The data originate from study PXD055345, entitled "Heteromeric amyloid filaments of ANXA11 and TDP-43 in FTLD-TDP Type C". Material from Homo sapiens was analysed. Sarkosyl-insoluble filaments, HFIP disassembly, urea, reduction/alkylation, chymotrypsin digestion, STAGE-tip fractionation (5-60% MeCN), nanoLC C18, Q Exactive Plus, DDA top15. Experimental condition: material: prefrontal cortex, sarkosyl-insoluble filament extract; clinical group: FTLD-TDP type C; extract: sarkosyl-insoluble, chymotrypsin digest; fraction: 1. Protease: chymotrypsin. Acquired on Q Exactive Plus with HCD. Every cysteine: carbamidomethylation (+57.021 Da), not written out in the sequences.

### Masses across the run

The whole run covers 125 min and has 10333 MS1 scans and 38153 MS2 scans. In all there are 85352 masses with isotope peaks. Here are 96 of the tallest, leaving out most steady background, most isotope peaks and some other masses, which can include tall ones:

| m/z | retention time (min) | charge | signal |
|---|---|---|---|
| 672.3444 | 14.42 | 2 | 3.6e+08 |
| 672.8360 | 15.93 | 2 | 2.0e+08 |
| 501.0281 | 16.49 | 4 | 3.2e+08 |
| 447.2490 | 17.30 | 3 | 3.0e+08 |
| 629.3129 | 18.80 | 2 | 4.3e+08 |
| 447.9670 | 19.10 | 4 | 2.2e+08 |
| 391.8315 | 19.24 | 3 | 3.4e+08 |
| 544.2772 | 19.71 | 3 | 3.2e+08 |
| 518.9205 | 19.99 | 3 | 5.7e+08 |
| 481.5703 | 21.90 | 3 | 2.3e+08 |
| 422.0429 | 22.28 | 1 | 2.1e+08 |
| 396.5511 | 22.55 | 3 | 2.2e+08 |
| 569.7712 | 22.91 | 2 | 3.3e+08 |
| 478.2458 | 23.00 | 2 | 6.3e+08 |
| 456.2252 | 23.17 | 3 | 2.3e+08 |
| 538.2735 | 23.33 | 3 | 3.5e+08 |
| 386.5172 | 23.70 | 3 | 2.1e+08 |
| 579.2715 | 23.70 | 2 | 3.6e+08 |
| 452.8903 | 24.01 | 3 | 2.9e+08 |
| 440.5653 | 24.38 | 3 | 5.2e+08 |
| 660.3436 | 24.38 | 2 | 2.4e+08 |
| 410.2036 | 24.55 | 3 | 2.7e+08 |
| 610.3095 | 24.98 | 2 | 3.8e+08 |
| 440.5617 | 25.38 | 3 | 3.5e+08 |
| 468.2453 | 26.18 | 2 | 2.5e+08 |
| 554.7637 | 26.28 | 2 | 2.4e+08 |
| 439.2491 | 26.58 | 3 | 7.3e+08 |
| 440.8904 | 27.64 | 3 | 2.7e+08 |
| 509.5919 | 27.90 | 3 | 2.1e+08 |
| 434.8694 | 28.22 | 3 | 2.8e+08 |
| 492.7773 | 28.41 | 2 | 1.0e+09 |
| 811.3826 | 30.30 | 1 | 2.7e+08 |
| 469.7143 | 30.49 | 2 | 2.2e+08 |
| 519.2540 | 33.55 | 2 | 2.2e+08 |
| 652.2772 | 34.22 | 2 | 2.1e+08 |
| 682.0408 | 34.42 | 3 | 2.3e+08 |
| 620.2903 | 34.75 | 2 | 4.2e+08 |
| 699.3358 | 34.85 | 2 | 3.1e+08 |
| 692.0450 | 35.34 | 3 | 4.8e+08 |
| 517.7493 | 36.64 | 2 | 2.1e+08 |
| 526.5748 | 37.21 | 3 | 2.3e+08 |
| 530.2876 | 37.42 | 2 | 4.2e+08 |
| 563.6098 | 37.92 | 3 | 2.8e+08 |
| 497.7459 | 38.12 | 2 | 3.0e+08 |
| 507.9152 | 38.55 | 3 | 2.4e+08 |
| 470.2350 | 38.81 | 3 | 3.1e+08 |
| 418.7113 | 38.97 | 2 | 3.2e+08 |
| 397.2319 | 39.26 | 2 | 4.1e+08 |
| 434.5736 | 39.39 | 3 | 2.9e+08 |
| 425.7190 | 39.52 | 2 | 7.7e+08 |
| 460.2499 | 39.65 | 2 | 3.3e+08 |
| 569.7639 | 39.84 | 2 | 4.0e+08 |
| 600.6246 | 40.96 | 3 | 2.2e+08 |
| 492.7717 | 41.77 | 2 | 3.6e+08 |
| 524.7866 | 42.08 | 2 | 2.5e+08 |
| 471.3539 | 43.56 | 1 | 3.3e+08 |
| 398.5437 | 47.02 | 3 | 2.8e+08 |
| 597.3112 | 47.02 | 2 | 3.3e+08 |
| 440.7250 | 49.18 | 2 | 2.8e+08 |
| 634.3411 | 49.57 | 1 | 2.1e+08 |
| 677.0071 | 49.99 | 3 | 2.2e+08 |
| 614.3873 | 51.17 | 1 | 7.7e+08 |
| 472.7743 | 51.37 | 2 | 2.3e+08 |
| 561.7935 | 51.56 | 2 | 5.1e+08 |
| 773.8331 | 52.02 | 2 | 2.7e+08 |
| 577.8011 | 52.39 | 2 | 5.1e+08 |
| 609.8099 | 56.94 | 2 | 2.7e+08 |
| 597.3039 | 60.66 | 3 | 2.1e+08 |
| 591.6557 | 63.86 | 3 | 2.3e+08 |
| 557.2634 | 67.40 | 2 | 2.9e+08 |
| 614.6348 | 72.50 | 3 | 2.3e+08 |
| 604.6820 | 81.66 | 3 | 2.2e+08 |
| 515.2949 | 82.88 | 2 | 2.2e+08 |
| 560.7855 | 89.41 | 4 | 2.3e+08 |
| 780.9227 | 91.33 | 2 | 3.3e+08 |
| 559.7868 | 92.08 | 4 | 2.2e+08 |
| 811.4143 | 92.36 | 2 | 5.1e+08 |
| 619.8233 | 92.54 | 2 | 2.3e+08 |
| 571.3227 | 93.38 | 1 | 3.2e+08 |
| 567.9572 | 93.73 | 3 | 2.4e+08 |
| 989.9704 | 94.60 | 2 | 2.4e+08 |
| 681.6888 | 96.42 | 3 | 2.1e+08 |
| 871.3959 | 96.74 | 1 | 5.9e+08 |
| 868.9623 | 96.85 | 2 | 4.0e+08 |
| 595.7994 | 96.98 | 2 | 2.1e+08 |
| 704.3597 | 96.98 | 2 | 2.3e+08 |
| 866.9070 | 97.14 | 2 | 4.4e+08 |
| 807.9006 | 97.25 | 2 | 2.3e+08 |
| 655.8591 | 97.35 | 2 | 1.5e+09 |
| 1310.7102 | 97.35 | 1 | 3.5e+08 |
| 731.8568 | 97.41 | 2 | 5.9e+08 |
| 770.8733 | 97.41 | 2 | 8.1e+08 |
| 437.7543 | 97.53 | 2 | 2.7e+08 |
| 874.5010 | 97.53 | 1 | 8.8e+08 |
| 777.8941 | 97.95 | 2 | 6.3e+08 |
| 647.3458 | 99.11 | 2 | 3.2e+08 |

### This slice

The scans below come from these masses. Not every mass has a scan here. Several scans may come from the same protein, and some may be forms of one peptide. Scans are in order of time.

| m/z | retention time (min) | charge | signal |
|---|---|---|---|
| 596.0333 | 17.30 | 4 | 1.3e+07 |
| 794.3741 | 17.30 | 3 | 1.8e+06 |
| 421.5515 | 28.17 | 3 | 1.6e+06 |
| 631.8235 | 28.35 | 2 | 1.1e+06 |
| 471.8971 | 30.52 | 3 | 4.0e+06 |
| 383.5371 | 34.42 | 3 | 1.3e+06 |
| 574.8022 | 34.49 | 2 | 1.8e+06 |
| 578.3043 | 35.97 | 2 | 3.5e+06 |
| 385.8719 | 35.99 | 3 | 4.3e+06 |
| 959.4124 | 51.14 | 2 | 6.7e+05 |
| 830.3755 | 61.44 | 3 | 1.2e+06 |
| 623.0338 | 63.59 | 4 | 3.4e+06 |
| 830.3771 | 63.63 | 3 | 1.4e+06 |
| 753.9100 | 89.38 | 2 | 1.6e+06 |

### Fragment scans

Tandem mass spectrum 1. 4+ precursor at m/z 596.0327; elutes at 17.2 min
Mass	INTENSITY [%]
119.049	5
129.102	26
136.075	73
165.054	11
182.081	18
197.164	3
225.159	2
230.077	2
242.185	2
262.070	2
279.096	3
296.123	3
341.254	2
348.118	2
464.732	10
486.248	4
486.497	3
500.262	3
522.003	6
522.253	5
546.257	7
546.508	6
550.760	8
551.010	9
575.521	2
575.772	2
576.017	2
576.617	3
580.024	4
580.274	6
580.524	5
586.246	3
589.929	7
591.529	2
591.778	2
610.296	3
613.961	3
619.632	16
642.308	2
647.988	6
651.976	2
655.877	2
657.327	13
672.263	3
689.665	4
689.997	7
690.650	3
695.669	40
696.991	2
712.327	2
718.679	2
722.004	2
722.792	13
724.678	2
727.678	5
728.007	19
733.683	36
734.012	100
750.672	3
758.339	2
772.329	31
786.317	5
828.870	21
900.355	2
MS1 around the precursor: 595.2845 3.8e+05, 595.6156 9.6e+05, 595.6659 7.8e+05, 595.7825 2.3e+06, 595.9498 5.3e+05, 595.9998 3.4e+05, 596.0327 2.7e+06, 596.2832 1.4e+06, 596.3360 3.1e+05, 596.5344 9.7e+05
Call: KEQRDRDEREKQEEIDNY selected as M+1
Confidence: 90%
Not ruled out: n/a
Protein: ELKS/Rab6-interacting/CAST family member 1 (ERC1, Q8IUD2)
Peaks accounted for: Y immonium (136.075) | y1 (182.081) | y2-NH3 (279.096) | y2 (296.123) | b7²⁺ (464.732) | b13³⁺ (576.617) | p-NH3⁴⁺ (591.529) | p-NH3⁴⁺ iso1 (591.778) | b14³⁺ (619.632) | b5 (657.327) | b16³⁺ (695.669) | b17³⁺ (733.683) | b17³⁺ iso1 (734.012)

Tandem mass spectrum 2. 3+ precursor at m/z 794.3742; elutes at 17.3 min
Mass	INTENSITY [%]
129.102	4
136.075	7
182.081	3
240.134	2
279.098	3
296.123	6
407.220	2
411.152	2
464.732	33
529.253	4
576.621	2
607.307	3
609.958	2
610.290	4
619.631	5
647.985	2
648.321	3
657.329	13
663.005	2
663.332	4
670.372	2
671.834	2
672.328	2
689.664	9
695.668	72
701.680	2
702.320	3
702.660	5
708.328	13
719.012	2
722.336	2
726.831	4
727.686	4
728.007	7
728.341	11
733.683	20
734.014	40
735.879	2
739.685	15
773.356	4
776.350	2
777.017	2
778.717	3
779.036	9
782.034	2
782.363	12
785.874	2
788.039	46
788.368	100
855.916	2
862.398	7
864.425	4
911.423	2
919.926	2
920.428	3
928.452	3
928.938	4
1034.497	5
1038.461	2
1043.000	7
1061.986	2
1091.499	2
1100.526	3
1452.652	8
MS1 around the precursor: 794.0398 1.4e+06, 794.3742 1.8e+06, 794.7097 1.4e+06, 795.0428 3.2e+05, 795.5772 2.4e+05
Call: KEQRDRDEREKQEEIDNY selected as M+1
Confidence: 99%
Not ruled out: n/a
Protein: ELKS/Rab6-interacting/CAST family member 1 (ERC1, Q8IUD2)
Peaks accounted for: Y immonium (136.075) | y1 (182.081) | b2-H2O (240.134) | y2-NH3 (279.098) | y2 (296.123) | b6²⁺ (407.220) | y3 (411.152) | b7²⁺ (464.732) | b8²⁺ (529.253) | b9²⁺ (607.307) | b5 (657.329) | b10²⁺ (671.834) | y16³⁺ (708.328) | y11²⁺ (726.831) | b11²⁺ (735.879) | p-H2O³⁺ (788.039) | p-NH3³⁺ (788.368) | b13-NH3²⁺ (855.916) | y13²⁺ (862.398) | b13²⁺ (864.425) | b7-NH3 (911.423) | b14-NH3²⁺ (920.428) | b7 (928.452) | b14²⁺ (928.938) | b16-NH3²⁺ (1034.497) | y8 (1038.461) | b16²⁺ (1043.000) | y16²⁺ (1061.986) | b17-NH3²⁺ (1091.499) | y11 (1452.652)

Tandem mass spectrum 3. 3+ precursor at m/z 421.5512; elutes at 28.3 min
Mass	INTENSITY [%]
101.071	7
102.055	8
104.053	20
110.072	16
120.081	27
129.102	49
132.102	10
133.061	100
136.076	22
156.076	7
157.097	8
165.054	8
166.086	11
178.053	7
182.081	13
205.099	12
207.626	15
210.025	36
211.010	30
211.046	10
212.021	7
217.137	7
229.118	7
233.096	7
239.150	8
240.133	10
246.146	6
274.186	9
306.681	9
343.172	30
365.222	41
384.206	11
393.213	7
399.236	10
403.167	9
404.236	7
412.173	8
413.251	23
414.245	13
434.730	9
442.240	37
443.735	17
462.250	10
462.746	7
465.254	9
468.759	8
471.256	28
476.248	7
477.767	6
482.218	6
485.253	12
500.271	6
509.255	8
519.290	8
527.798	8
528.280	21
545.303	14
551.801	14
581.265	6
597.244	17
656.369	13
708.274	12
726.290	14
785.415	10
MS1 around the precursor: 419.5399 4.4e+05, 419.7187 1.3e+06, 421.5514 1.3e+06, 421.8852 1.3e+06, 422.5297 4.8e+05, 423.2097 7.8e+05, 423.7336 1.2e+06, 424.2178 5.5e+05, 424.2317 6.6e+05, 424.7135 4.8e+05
Call: RLEEKETMLN
Confidence: 99%
Not ruled out: n/a
Protein: ELKS/Rab6-interacting/CAST family member 1 (ERC1, Q8IUD2)
Peaks accounted for: E immonium (102.055) | M immonium (104.053) | y1 (133.061) | y2-NH3 (229.118) | y2 (246.146) | b6-H2O²⁺ (384.206) | b6²⁺ (393.213) | b3 (399.236) | b7-H2O²⁺ (434.730) | b7²⁺ (443.735) | int. LEEK (500.271) | b8²⁺ (509.255) | b4 (528.280) | b5 (656.369) | b6 (785.415)

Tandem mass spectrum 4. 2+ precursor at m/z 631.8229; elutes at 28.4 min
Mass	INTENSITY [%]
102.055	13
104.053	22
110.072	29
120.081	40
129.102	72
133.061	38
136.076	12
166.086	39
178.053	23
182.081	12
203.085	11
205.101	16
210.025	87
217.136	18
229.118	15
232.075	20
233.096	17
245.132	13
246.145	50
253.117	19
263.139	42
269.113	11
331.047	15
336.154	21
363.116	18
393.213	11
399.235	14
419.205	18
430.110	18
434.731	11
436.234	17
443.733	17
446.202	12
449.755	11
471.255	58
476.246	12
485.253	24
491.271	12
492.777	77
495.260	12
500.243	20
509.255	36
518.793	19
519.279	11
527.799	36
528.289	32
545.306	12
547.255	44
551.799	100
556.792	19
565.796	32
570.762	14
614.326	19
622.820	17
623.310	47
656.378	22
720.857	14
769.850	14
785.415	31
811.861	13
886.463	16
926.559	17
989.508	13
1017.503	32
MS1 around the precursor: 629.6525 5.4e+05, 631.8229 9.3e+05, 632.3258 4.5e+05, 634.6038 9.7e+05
Same neutral mass as scan 3, in a different charge state and at about the same time. Shared peaks include scan 3's b3, b5, b6, b6²⁺, b7²⁺, b8²⁺, y1 and y2.
Call: RLEEKETMLN
Confidence: 99%
Not ruled out: n/a
Protein: ELKS/Rab6-interacting/CAST family member 1 (ERC1, Q8IUD2)
Peaks accounted for: E immonium (102.055) | M immonium (104.053) | y1 (133.061) | y2-NH3 (229.118) | y2 (246.145) | b6²⁺ (393.213) | b3 (399.235) | b7-H2O²⁺ (434.731) | b7²⁺ (443.733) | b8²⁺ (509.255) | b9-H2O²⁺ (556.792) | b9²⁺ (565.796) | p-H2O²⁺ (622.820) | p-NH3²⁺ (623.310) | b5 (656.378) | b6 (785.415) | b7 (886.463) | a8 (989.508) | b8 (1017.503)

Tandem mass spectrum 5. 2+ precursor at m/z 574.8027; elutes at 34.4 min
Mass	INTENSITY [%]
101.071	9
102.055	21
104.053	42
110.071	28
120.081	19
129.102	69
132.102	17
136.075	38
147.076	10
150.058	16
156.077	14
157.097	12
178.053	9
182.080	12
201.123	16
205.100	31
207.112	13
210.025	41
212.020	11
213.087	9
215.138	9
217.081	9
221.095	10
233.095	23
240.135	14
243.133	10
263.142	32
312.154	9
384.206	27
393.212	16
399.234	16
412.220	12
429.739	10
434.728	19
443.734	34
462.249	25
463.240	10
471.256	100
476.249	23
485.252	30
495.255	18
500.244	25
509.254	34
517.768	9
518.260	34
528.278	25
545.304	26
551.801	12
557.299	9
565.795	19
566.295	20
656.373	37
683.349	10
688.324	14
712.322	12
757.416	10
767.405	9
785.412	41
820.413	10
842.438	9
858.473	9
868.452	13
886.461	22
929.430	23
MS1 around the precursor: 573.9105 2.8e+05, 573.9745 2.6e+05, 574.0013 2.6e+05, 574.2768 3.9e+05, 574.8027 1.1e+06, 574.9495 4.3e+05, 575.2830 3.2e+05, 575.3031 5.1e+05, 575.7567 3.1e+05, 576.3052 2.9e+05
Relative to scan 4, this peptide measures about 114.04 Da lighter. The peaks in common include that scan's b3, b5, b6, b6²⁺, b7, b7²⁺ and b8²⁺. Moved by the same mass: scan 4's y2 to 132.102 (y1 here).
Call: RLEEKETML
Confidence: 99%
Not ruled out: n/a
Protein: ELKS/Rab6-interacting/CAST family member 1 (ERC1, Q8IUD2)
Peaks accounted for: E immonium (102.055) | M immonium (104.053) | y1 (132.102) | y2 (263.142) | b6-H2O²⁺ (384.206) | b6²⁺ (393.212) | b3 (399.234) | b7-H2O²⁺ (434.728) | b7²⁺ (443.734) | b8-H2O²⁺ (500.244) | b8²⁺ (509.254) | b4 (528.278) | p-H2O²⁺ (565.795) | p-H2O²⁺ iso1 (566.295) | b5 (656.373) | a6 (757.416) | b6-H2O (767.405) | b6 (785.412) | b7-H2O (868.452) | b7 (886.461)

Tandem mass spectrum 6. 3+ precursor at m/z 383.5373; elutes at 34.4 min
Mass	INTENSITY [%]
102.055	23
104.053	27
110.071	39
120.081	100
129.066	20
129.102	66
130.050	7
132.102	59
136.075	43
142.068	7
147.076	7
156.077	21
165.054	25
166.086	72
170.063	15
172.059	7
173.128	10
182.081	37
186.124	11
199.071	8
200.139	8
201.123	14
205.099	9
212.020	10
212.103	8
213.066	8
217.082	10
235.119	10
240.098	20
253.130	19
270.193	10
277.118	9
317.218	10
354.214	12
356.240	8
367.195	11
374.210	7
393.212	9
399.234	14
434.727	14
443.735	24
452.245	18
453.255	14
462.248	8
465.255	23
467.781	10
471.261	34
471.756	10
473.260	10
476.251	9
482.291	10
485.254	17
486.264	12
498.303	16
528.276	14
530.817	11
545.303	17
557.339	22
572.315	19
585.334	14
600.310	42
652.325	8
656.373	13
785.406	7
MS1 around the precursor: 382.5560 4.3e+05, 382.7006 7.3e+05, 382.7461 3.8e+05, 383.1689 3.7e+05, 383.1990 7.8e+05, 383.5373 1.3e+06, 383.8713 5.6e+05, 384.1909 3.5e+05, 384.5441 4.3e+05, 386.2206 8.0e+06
Same neutral mass as scan 5, at another charge and at about the same time. The peaks in common include that scan's b3, b4, b5, b6, b6²⁺, b7²⁺ and y1.
Call: RLEEKETML
Confidence: 99%
Not ruled out: n/a
Protein: ELKS/Rab6-interacting/CAST family member 1 (ERC1, Q8IUD2)
Peaks accounted for: E immonium (102.055) | M immonium (104.053) | y1 (132.102) | b2 (270.193) | b6²⁺ (393.212) | b3 (399.234) | b7-H2O²⁺ (434.727) | b7²⁺ (443.735) | b4 (528.276) | b5 (656.373) | b6 (785.406)

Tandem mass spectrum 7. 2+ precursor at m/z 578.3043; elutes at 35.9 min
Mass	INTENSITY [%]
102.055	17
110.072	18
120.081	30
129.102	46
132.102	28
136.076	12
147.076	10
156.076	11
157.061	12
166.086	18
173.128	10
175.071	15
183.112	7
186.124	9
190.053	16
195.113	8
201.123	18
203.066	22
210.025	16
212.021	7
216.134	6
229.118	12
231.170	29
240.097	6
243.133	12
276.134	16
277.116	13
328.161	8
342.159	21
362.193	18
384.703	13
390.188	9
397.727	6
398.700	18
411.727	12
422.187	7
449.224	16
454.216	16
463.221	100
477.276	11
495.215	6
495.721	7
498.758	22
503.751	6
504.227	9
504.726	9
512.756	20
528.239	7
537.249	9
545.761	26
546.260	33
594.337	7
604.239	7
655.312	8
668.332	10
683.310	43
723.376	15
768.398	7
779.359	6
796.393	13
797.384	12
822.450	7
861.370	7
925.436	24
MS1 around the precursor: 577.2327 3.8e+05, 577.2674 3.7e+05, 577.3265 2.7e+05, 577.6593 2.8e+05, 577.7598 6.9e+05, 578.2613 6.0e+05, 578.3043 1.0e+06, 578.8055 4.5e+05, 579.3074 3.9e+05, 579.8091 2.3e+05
Call: SDSKQHIEVL
Confidence: 99%
Not ruled out: n/a
Protein: ELKS/Rab6-interacting/CAST family member 1 (ERC1, Q8IUD2)
Peaks accounted for: E immonium (102.055) | H immonium (110.072) | y1 (132.102) | a2 (175.071) | int. EV-CO (201.123) | b2 (203.066) | int. SK (216.134) | int. EV (229.118) | y2 (231.170) | int. IE (243.133) | b6²⁺ (342.159) | b7-NH3²⁺ (390.188) | b7²⁺ (398.700) | b8-H2O²⁺ (454.216) | b8²⁺ (463.221) | y8²⁺ (477.276) | b9-H2O²⁺ (503.751) | b9²⁺ (512.756) | b5-H2O (528.239) | a6 (655.312) | b6 (683.310) | a7 (768.398) | b7 (796.393) | b8 (925.436)

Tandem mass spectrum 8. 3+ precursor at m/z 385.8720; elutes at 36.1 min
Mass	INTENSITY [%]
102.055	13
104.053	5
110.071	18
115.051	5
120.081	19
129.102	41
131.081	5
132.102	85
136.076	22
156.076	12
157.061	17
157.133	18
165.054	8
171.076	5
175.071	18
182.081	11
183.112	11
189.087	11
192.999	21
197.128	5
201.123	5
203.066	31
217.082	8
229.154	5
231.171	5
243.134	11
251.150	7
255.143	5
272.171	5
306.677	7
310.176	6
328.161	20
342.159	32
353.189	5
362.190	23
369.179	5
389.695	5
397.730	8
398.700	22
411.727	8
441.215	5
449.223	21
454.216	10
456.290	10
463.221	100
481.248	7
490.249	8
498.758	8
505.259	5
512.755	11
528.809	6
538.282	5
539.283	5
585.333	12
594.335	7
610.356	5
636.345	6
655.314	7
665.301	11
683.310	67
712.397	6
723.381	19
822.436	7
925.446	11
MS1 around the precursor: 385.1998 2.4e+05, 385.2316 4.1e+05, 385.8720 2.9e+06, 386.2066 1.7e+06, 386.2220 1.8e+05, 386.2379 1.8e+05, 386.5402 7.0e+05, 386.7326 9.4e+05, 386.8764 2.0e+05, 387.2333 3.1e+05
The same neutral mass as scan 7, in a different charge state and at about the same time. The peaks in common include scan 7's b2, b6, b6²⁺, b7²⁺, b8²⁺, b9²⁺, y1 and y2.
Call: SDSKQHIEVL
Confidence: 99%
Not ruled out: n/a
Protein: ELKS/Rab6-interacting/CAST family member 1 (ERC1, Q8IUD2)
Peaks accounted for: E immonium (102.055) | H immonium (110.071) | y1 (132.102) | a2 (175.071) | b2 (203.066) | y2 (231.171) | int. IE (243.134) | int. HI (251.150) | b6²⁺ (342.159) | b7-H2O²⁺ (389.695) | b7²⁺ (398.700) | b8-H2O²⁺ (454.216) | b8²⁺ (463.221) | int. SKQH (481.248) | b9²⁺ (512.755) | y5 (610.356) | a6 (655.314) | b6-H2O (665.301) | b6 (683.310)

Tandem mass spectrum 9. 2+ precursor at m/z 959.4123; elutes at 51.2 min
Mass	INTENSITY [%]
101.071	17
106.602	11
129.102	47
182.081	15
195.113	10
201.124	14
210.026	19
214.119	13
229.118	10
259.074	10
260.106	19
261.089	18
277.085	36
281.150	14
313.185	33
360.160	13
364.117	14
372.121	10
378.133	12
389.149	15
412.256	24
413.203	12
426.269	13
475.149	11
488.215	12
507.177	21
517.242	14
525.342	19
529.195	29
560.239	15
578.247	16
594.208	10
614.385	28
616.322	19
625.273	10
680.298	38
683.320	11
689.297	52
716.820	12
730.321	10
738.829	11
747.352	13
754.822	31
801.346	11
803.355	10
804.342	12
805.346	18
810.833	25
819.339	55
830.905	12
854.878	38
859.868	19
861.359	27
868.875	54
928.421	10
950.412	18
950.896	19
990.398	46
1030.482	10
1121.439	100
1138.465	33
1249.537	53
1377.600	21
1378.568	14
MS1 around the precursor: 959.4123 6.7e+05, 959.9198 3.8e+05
Call: STEEREEEMKQMEVY
Confidence: 99%
Not ruled out: n/a
Protein: ELKS/Rab6-interacting/CAST family member 1 (ERC1, Q8IUD2)
Peaks accounted for: Q immonium (101.071) | y1 (182.081) | int. EV-CO (201.124) | int. EV (229.118) | int. QM (260.106) | int. EM (261.089) | y2 (281.150) | int. MEV (360.160) | int. QME (389.149) | int. QMEV (488.215) | int. EMKQ (517.242) | b10²⁺ (625.273) | b11-H2O²⁺ (680.298) | b11²⁺ (689.297) | b12²⁺ (754.822) | b13-NH3²⁺ (810.833) | b13²⁺ (819.339) | b14-H2O²⁺ (859.868) | b7 (861.359) | b14²⁺ (868.875) | y7 (928.421) | p-H2O²⁺ (950.412) | p-NH3²⁺ (950.896) | b8 (990.398) | b9 (1121.439) | b10 (1249.537) | b11 (1377.600)

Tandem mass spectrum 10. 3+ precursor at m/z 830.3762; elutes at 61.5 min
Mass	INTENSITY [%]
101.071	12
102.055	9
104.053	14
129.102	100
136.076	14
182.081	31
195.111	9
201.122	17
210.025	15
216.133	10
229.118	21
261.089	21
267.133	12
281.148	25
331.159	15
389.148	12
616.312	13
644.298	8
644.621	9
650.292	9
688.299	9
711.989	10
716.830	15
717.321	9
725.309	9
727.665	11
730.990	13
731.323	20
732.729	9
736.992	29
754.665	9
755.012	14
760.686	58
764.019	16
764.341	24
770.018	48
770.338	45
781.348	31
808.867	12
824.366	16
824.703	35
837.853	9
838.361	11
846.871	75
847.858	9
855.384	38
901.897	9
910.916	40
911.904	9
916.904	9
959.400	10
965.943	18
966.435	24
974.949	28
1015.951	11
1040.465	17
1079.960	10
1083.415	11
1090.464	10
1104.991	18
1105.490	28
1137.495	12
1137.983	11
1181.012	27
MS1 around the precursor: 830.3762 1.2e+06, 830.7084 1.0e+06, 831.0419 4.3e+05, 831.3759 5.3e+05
Against scan 9, the neutral mass is about 571.30 Da heavier. The peaks in common include that scan's y1 and y2. Moved by the same mass, divided by the ion's charge: that scan's b10²⁺ to 910.916 (b16²⁺ here), b11²⁺ to 974.949 (b17²⁺ here), b12²⁺ to 1040.465 (b18²⁺ here), b13²⁺ to 1104.991 (b19²⁺ here).
Call: KSN(+0.98)GALSTEEREEEMKQMEVY
Confidence: 98%
Not ruled out: n/a
Protein: ELKS/Rab6-interacting/CAST family member 1 (ERC1, Q8IUD2)
Peaks accounted for: Q immonium (101.071) | E immonium (102.055) | M immonium (104.053) | Y immonium (136.076) | y1 (182.081) | int. LS (201.122) | b2 (216.133) | int. EV (229.118) | int. EM (261.089) | y2 (281.148) | b3 (331.159) | int. QME (389.148) | b13²⁺ (716.830) | b14²⁺ (781.348) | p-H2O³⁺ (824.366) | p-NH3³⁺ (824.703) | b15-H2O²⁺ (837.853) | b15-NH3²⁺ (838.361) | b15²⁺ (846.871) | b16²⁺ (910.916) | y15²⁺ (959.400) | b17-H2O²⁺ (965.943) | b17-NH3²⁺ (966.435) | b17²⁺ (974.949) | y16²⁺ (1015.951) | b18²⁺ (1040.465) | b19²⁺ (1104.991) | b19²⁺ iso1 (1105.490) | y19²⁺ (1137.495) | y20²⁺ (1181.012)

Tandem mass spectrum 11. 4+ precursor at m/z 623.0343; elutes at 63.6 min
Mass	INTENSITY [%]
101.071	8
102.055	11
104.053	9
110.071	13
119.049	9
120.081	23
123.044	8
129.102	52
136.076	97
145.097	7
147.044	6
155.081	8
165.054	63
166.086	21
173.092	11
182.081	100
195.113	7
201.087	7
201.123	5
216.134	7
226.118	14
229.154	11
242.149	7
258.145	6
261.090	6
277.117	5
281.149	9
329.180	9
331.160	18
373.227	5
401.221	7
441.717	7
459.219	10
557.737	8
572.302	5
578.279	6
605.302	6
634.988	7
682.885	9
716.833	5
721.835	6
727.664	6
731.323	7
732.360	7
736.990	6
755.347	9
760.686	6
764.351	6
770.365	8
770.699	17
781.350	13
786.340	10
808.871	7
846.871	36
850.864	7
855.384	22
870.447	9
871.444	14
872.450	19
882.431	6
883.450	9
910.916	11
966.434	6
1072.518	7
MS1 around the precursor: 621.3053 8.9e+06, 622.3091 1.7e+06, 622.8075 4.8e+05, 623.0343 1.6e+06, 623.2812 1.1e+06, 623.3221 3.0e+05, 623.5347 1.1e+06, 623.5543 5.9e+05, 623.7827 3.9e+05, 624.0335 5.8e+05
Same neutral mass as scan 10, at another charge, but 2 min later. Shared peaks include scan 10's b2, b3, b13²⁺, b14²⁺, b15²⁺, b16²⁺, y1 and y2.
Call: KSN(+0.98)GALSTEEREEEMKQMEVY
Confidence: 98%
Not ruled out: n/a
Protein: ELKS/Rab6-interacting/CAST family member 1 (ERC1, Q8IUD2)
Peaks accounted for: Q immonium (101.071) | E immonium (102.055) | M immonium (104.053) | Y immonium (136.076) | b3²⁺ (166.086) | y1 (182.081) | b2 (216.134) | int. GAL (242.149) | y2 (281.149) | int. GALS (329.180) | b3 (331.160) | b5 (459.219) | b6 (572.302) | b13²⁺ (716.833) | b19³⁺ (736.990) | b14²⁺ (781.350) | b15²⁺ (846.871) | b16²⁺ (910.916) | b17-NH3²⁺ (966.434)

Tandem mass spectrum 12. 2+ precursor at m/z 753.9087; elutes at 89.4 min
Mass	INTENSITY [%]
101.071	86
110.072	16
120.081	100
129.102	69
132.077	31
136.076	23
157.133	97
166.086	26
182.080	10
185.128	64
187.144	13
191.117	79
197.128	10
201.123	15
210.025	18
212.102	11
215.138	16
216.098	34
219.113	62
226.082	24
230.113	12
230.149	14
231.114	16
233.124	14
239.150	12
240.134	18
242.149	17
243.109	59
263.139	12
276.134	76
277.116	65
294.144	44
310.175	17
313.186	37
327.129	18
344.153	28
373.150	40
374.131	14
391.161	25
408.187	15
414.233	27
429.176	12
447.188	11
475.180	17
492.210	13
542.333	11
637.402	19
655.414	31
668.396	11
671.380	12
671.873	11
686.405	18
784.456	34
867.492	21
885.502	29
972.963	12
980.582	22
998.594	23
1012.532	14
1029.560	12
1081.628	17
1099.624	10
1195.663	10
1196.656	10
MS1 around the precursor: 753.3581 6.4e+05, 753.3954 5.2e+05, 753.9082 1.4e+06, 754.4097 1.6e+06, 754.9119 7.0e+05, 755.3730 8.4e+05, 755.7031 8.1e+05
Call: ALQTKLETLTNQF
Confidence: 99%
Not ruled out: n/a
Protein: ELKS/Rab6-interacting/CAST family member 1 (ERC1, Q8IUD2)
Peaks accounted for: Q immonium (101.071) | F immonium (120.081) | a2 (157.133) | y1 (166.086) | b2 (185.128) | int. TL-CO (187.144) | int. TL-H2O (197.128) | int. QT-H2O (212.102) | int. TL (215.138) | int. TN (216.098) | int. QT (230.113) | int. TK (230.149) | int. LQ (242.149) | int. NQ (243.109) | y2-H2O (276.134) | y2-NH3 (277.116) | y2 (294.144) | b3 (313.186) | y3-NH3 (391.161) | y3 (408.187) | b4 (414.233) | y4-NH3 (492.210) | b5 (542.333) | b6-H2O (637.402) | b6 (655.414) | b12²⁺ (671.380) | b7 (784.456) | b8-H2O (867.492) | b8 (885.502) | b9-H2O (980.582) | b9 (998.594) | b10-H2O (1081.628) | b10 (1099.624) | b11-H2O (1195.663) | b11-NH3 (1196.656)

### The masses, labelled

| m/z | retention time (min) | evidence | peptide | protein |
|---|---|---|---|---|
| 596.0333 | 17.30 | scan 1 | KEQRDRDEREKQEEIDNY selected as M+1 | ERC1 |
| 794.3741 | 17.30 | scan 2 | KEQRDRDEREKQEEIDNY selected as M+1 | ERC1 |
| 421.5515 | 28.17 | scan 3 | RLEEKETMLN | ERC1 |
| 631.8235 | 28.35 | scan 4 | RLEEKETMLN | ERC1 |
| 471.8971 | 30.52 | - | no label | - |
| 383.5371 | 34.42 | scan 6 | RLEEKETML | ERC1 |
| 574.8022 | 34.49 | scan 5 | RLEEKETML | ERC1 |
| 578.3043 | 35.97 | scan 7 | SDSKQHIEVL | ERC1 |
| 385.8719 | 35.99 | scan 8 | SDSKQHIEVL | ERC1 |
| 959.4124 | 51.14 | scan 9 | STEEREEEMKQMEVY | ERC1 |
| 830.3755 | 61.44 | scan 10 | KSN(+0.98)GALSTEEREEEMKQMEVY | ERC1 |
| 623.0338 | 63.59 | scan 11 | KSN(+0.98)GALSTEEREEEMKQMEVY | ERC1 |
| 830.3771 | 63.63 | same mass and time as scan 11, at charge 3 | KSN(+0.98)GALSTEEREEEMKQMEVY | ERC1 |
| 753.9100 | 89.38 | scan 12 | ALQTKLETLTNQF | ERC1 |

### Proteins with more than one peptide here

- Scans 1, 2, 3, 4, 5, 6, 7, 8, 9, 10, 11 and 12: 7 peptides of ELKS/Rab6-interacting/CAST family member 1 (ERC1, Q8IUD2). These scans cover residues 409-429, 484-506, 530-539 and 633-650 of its 1116 residues.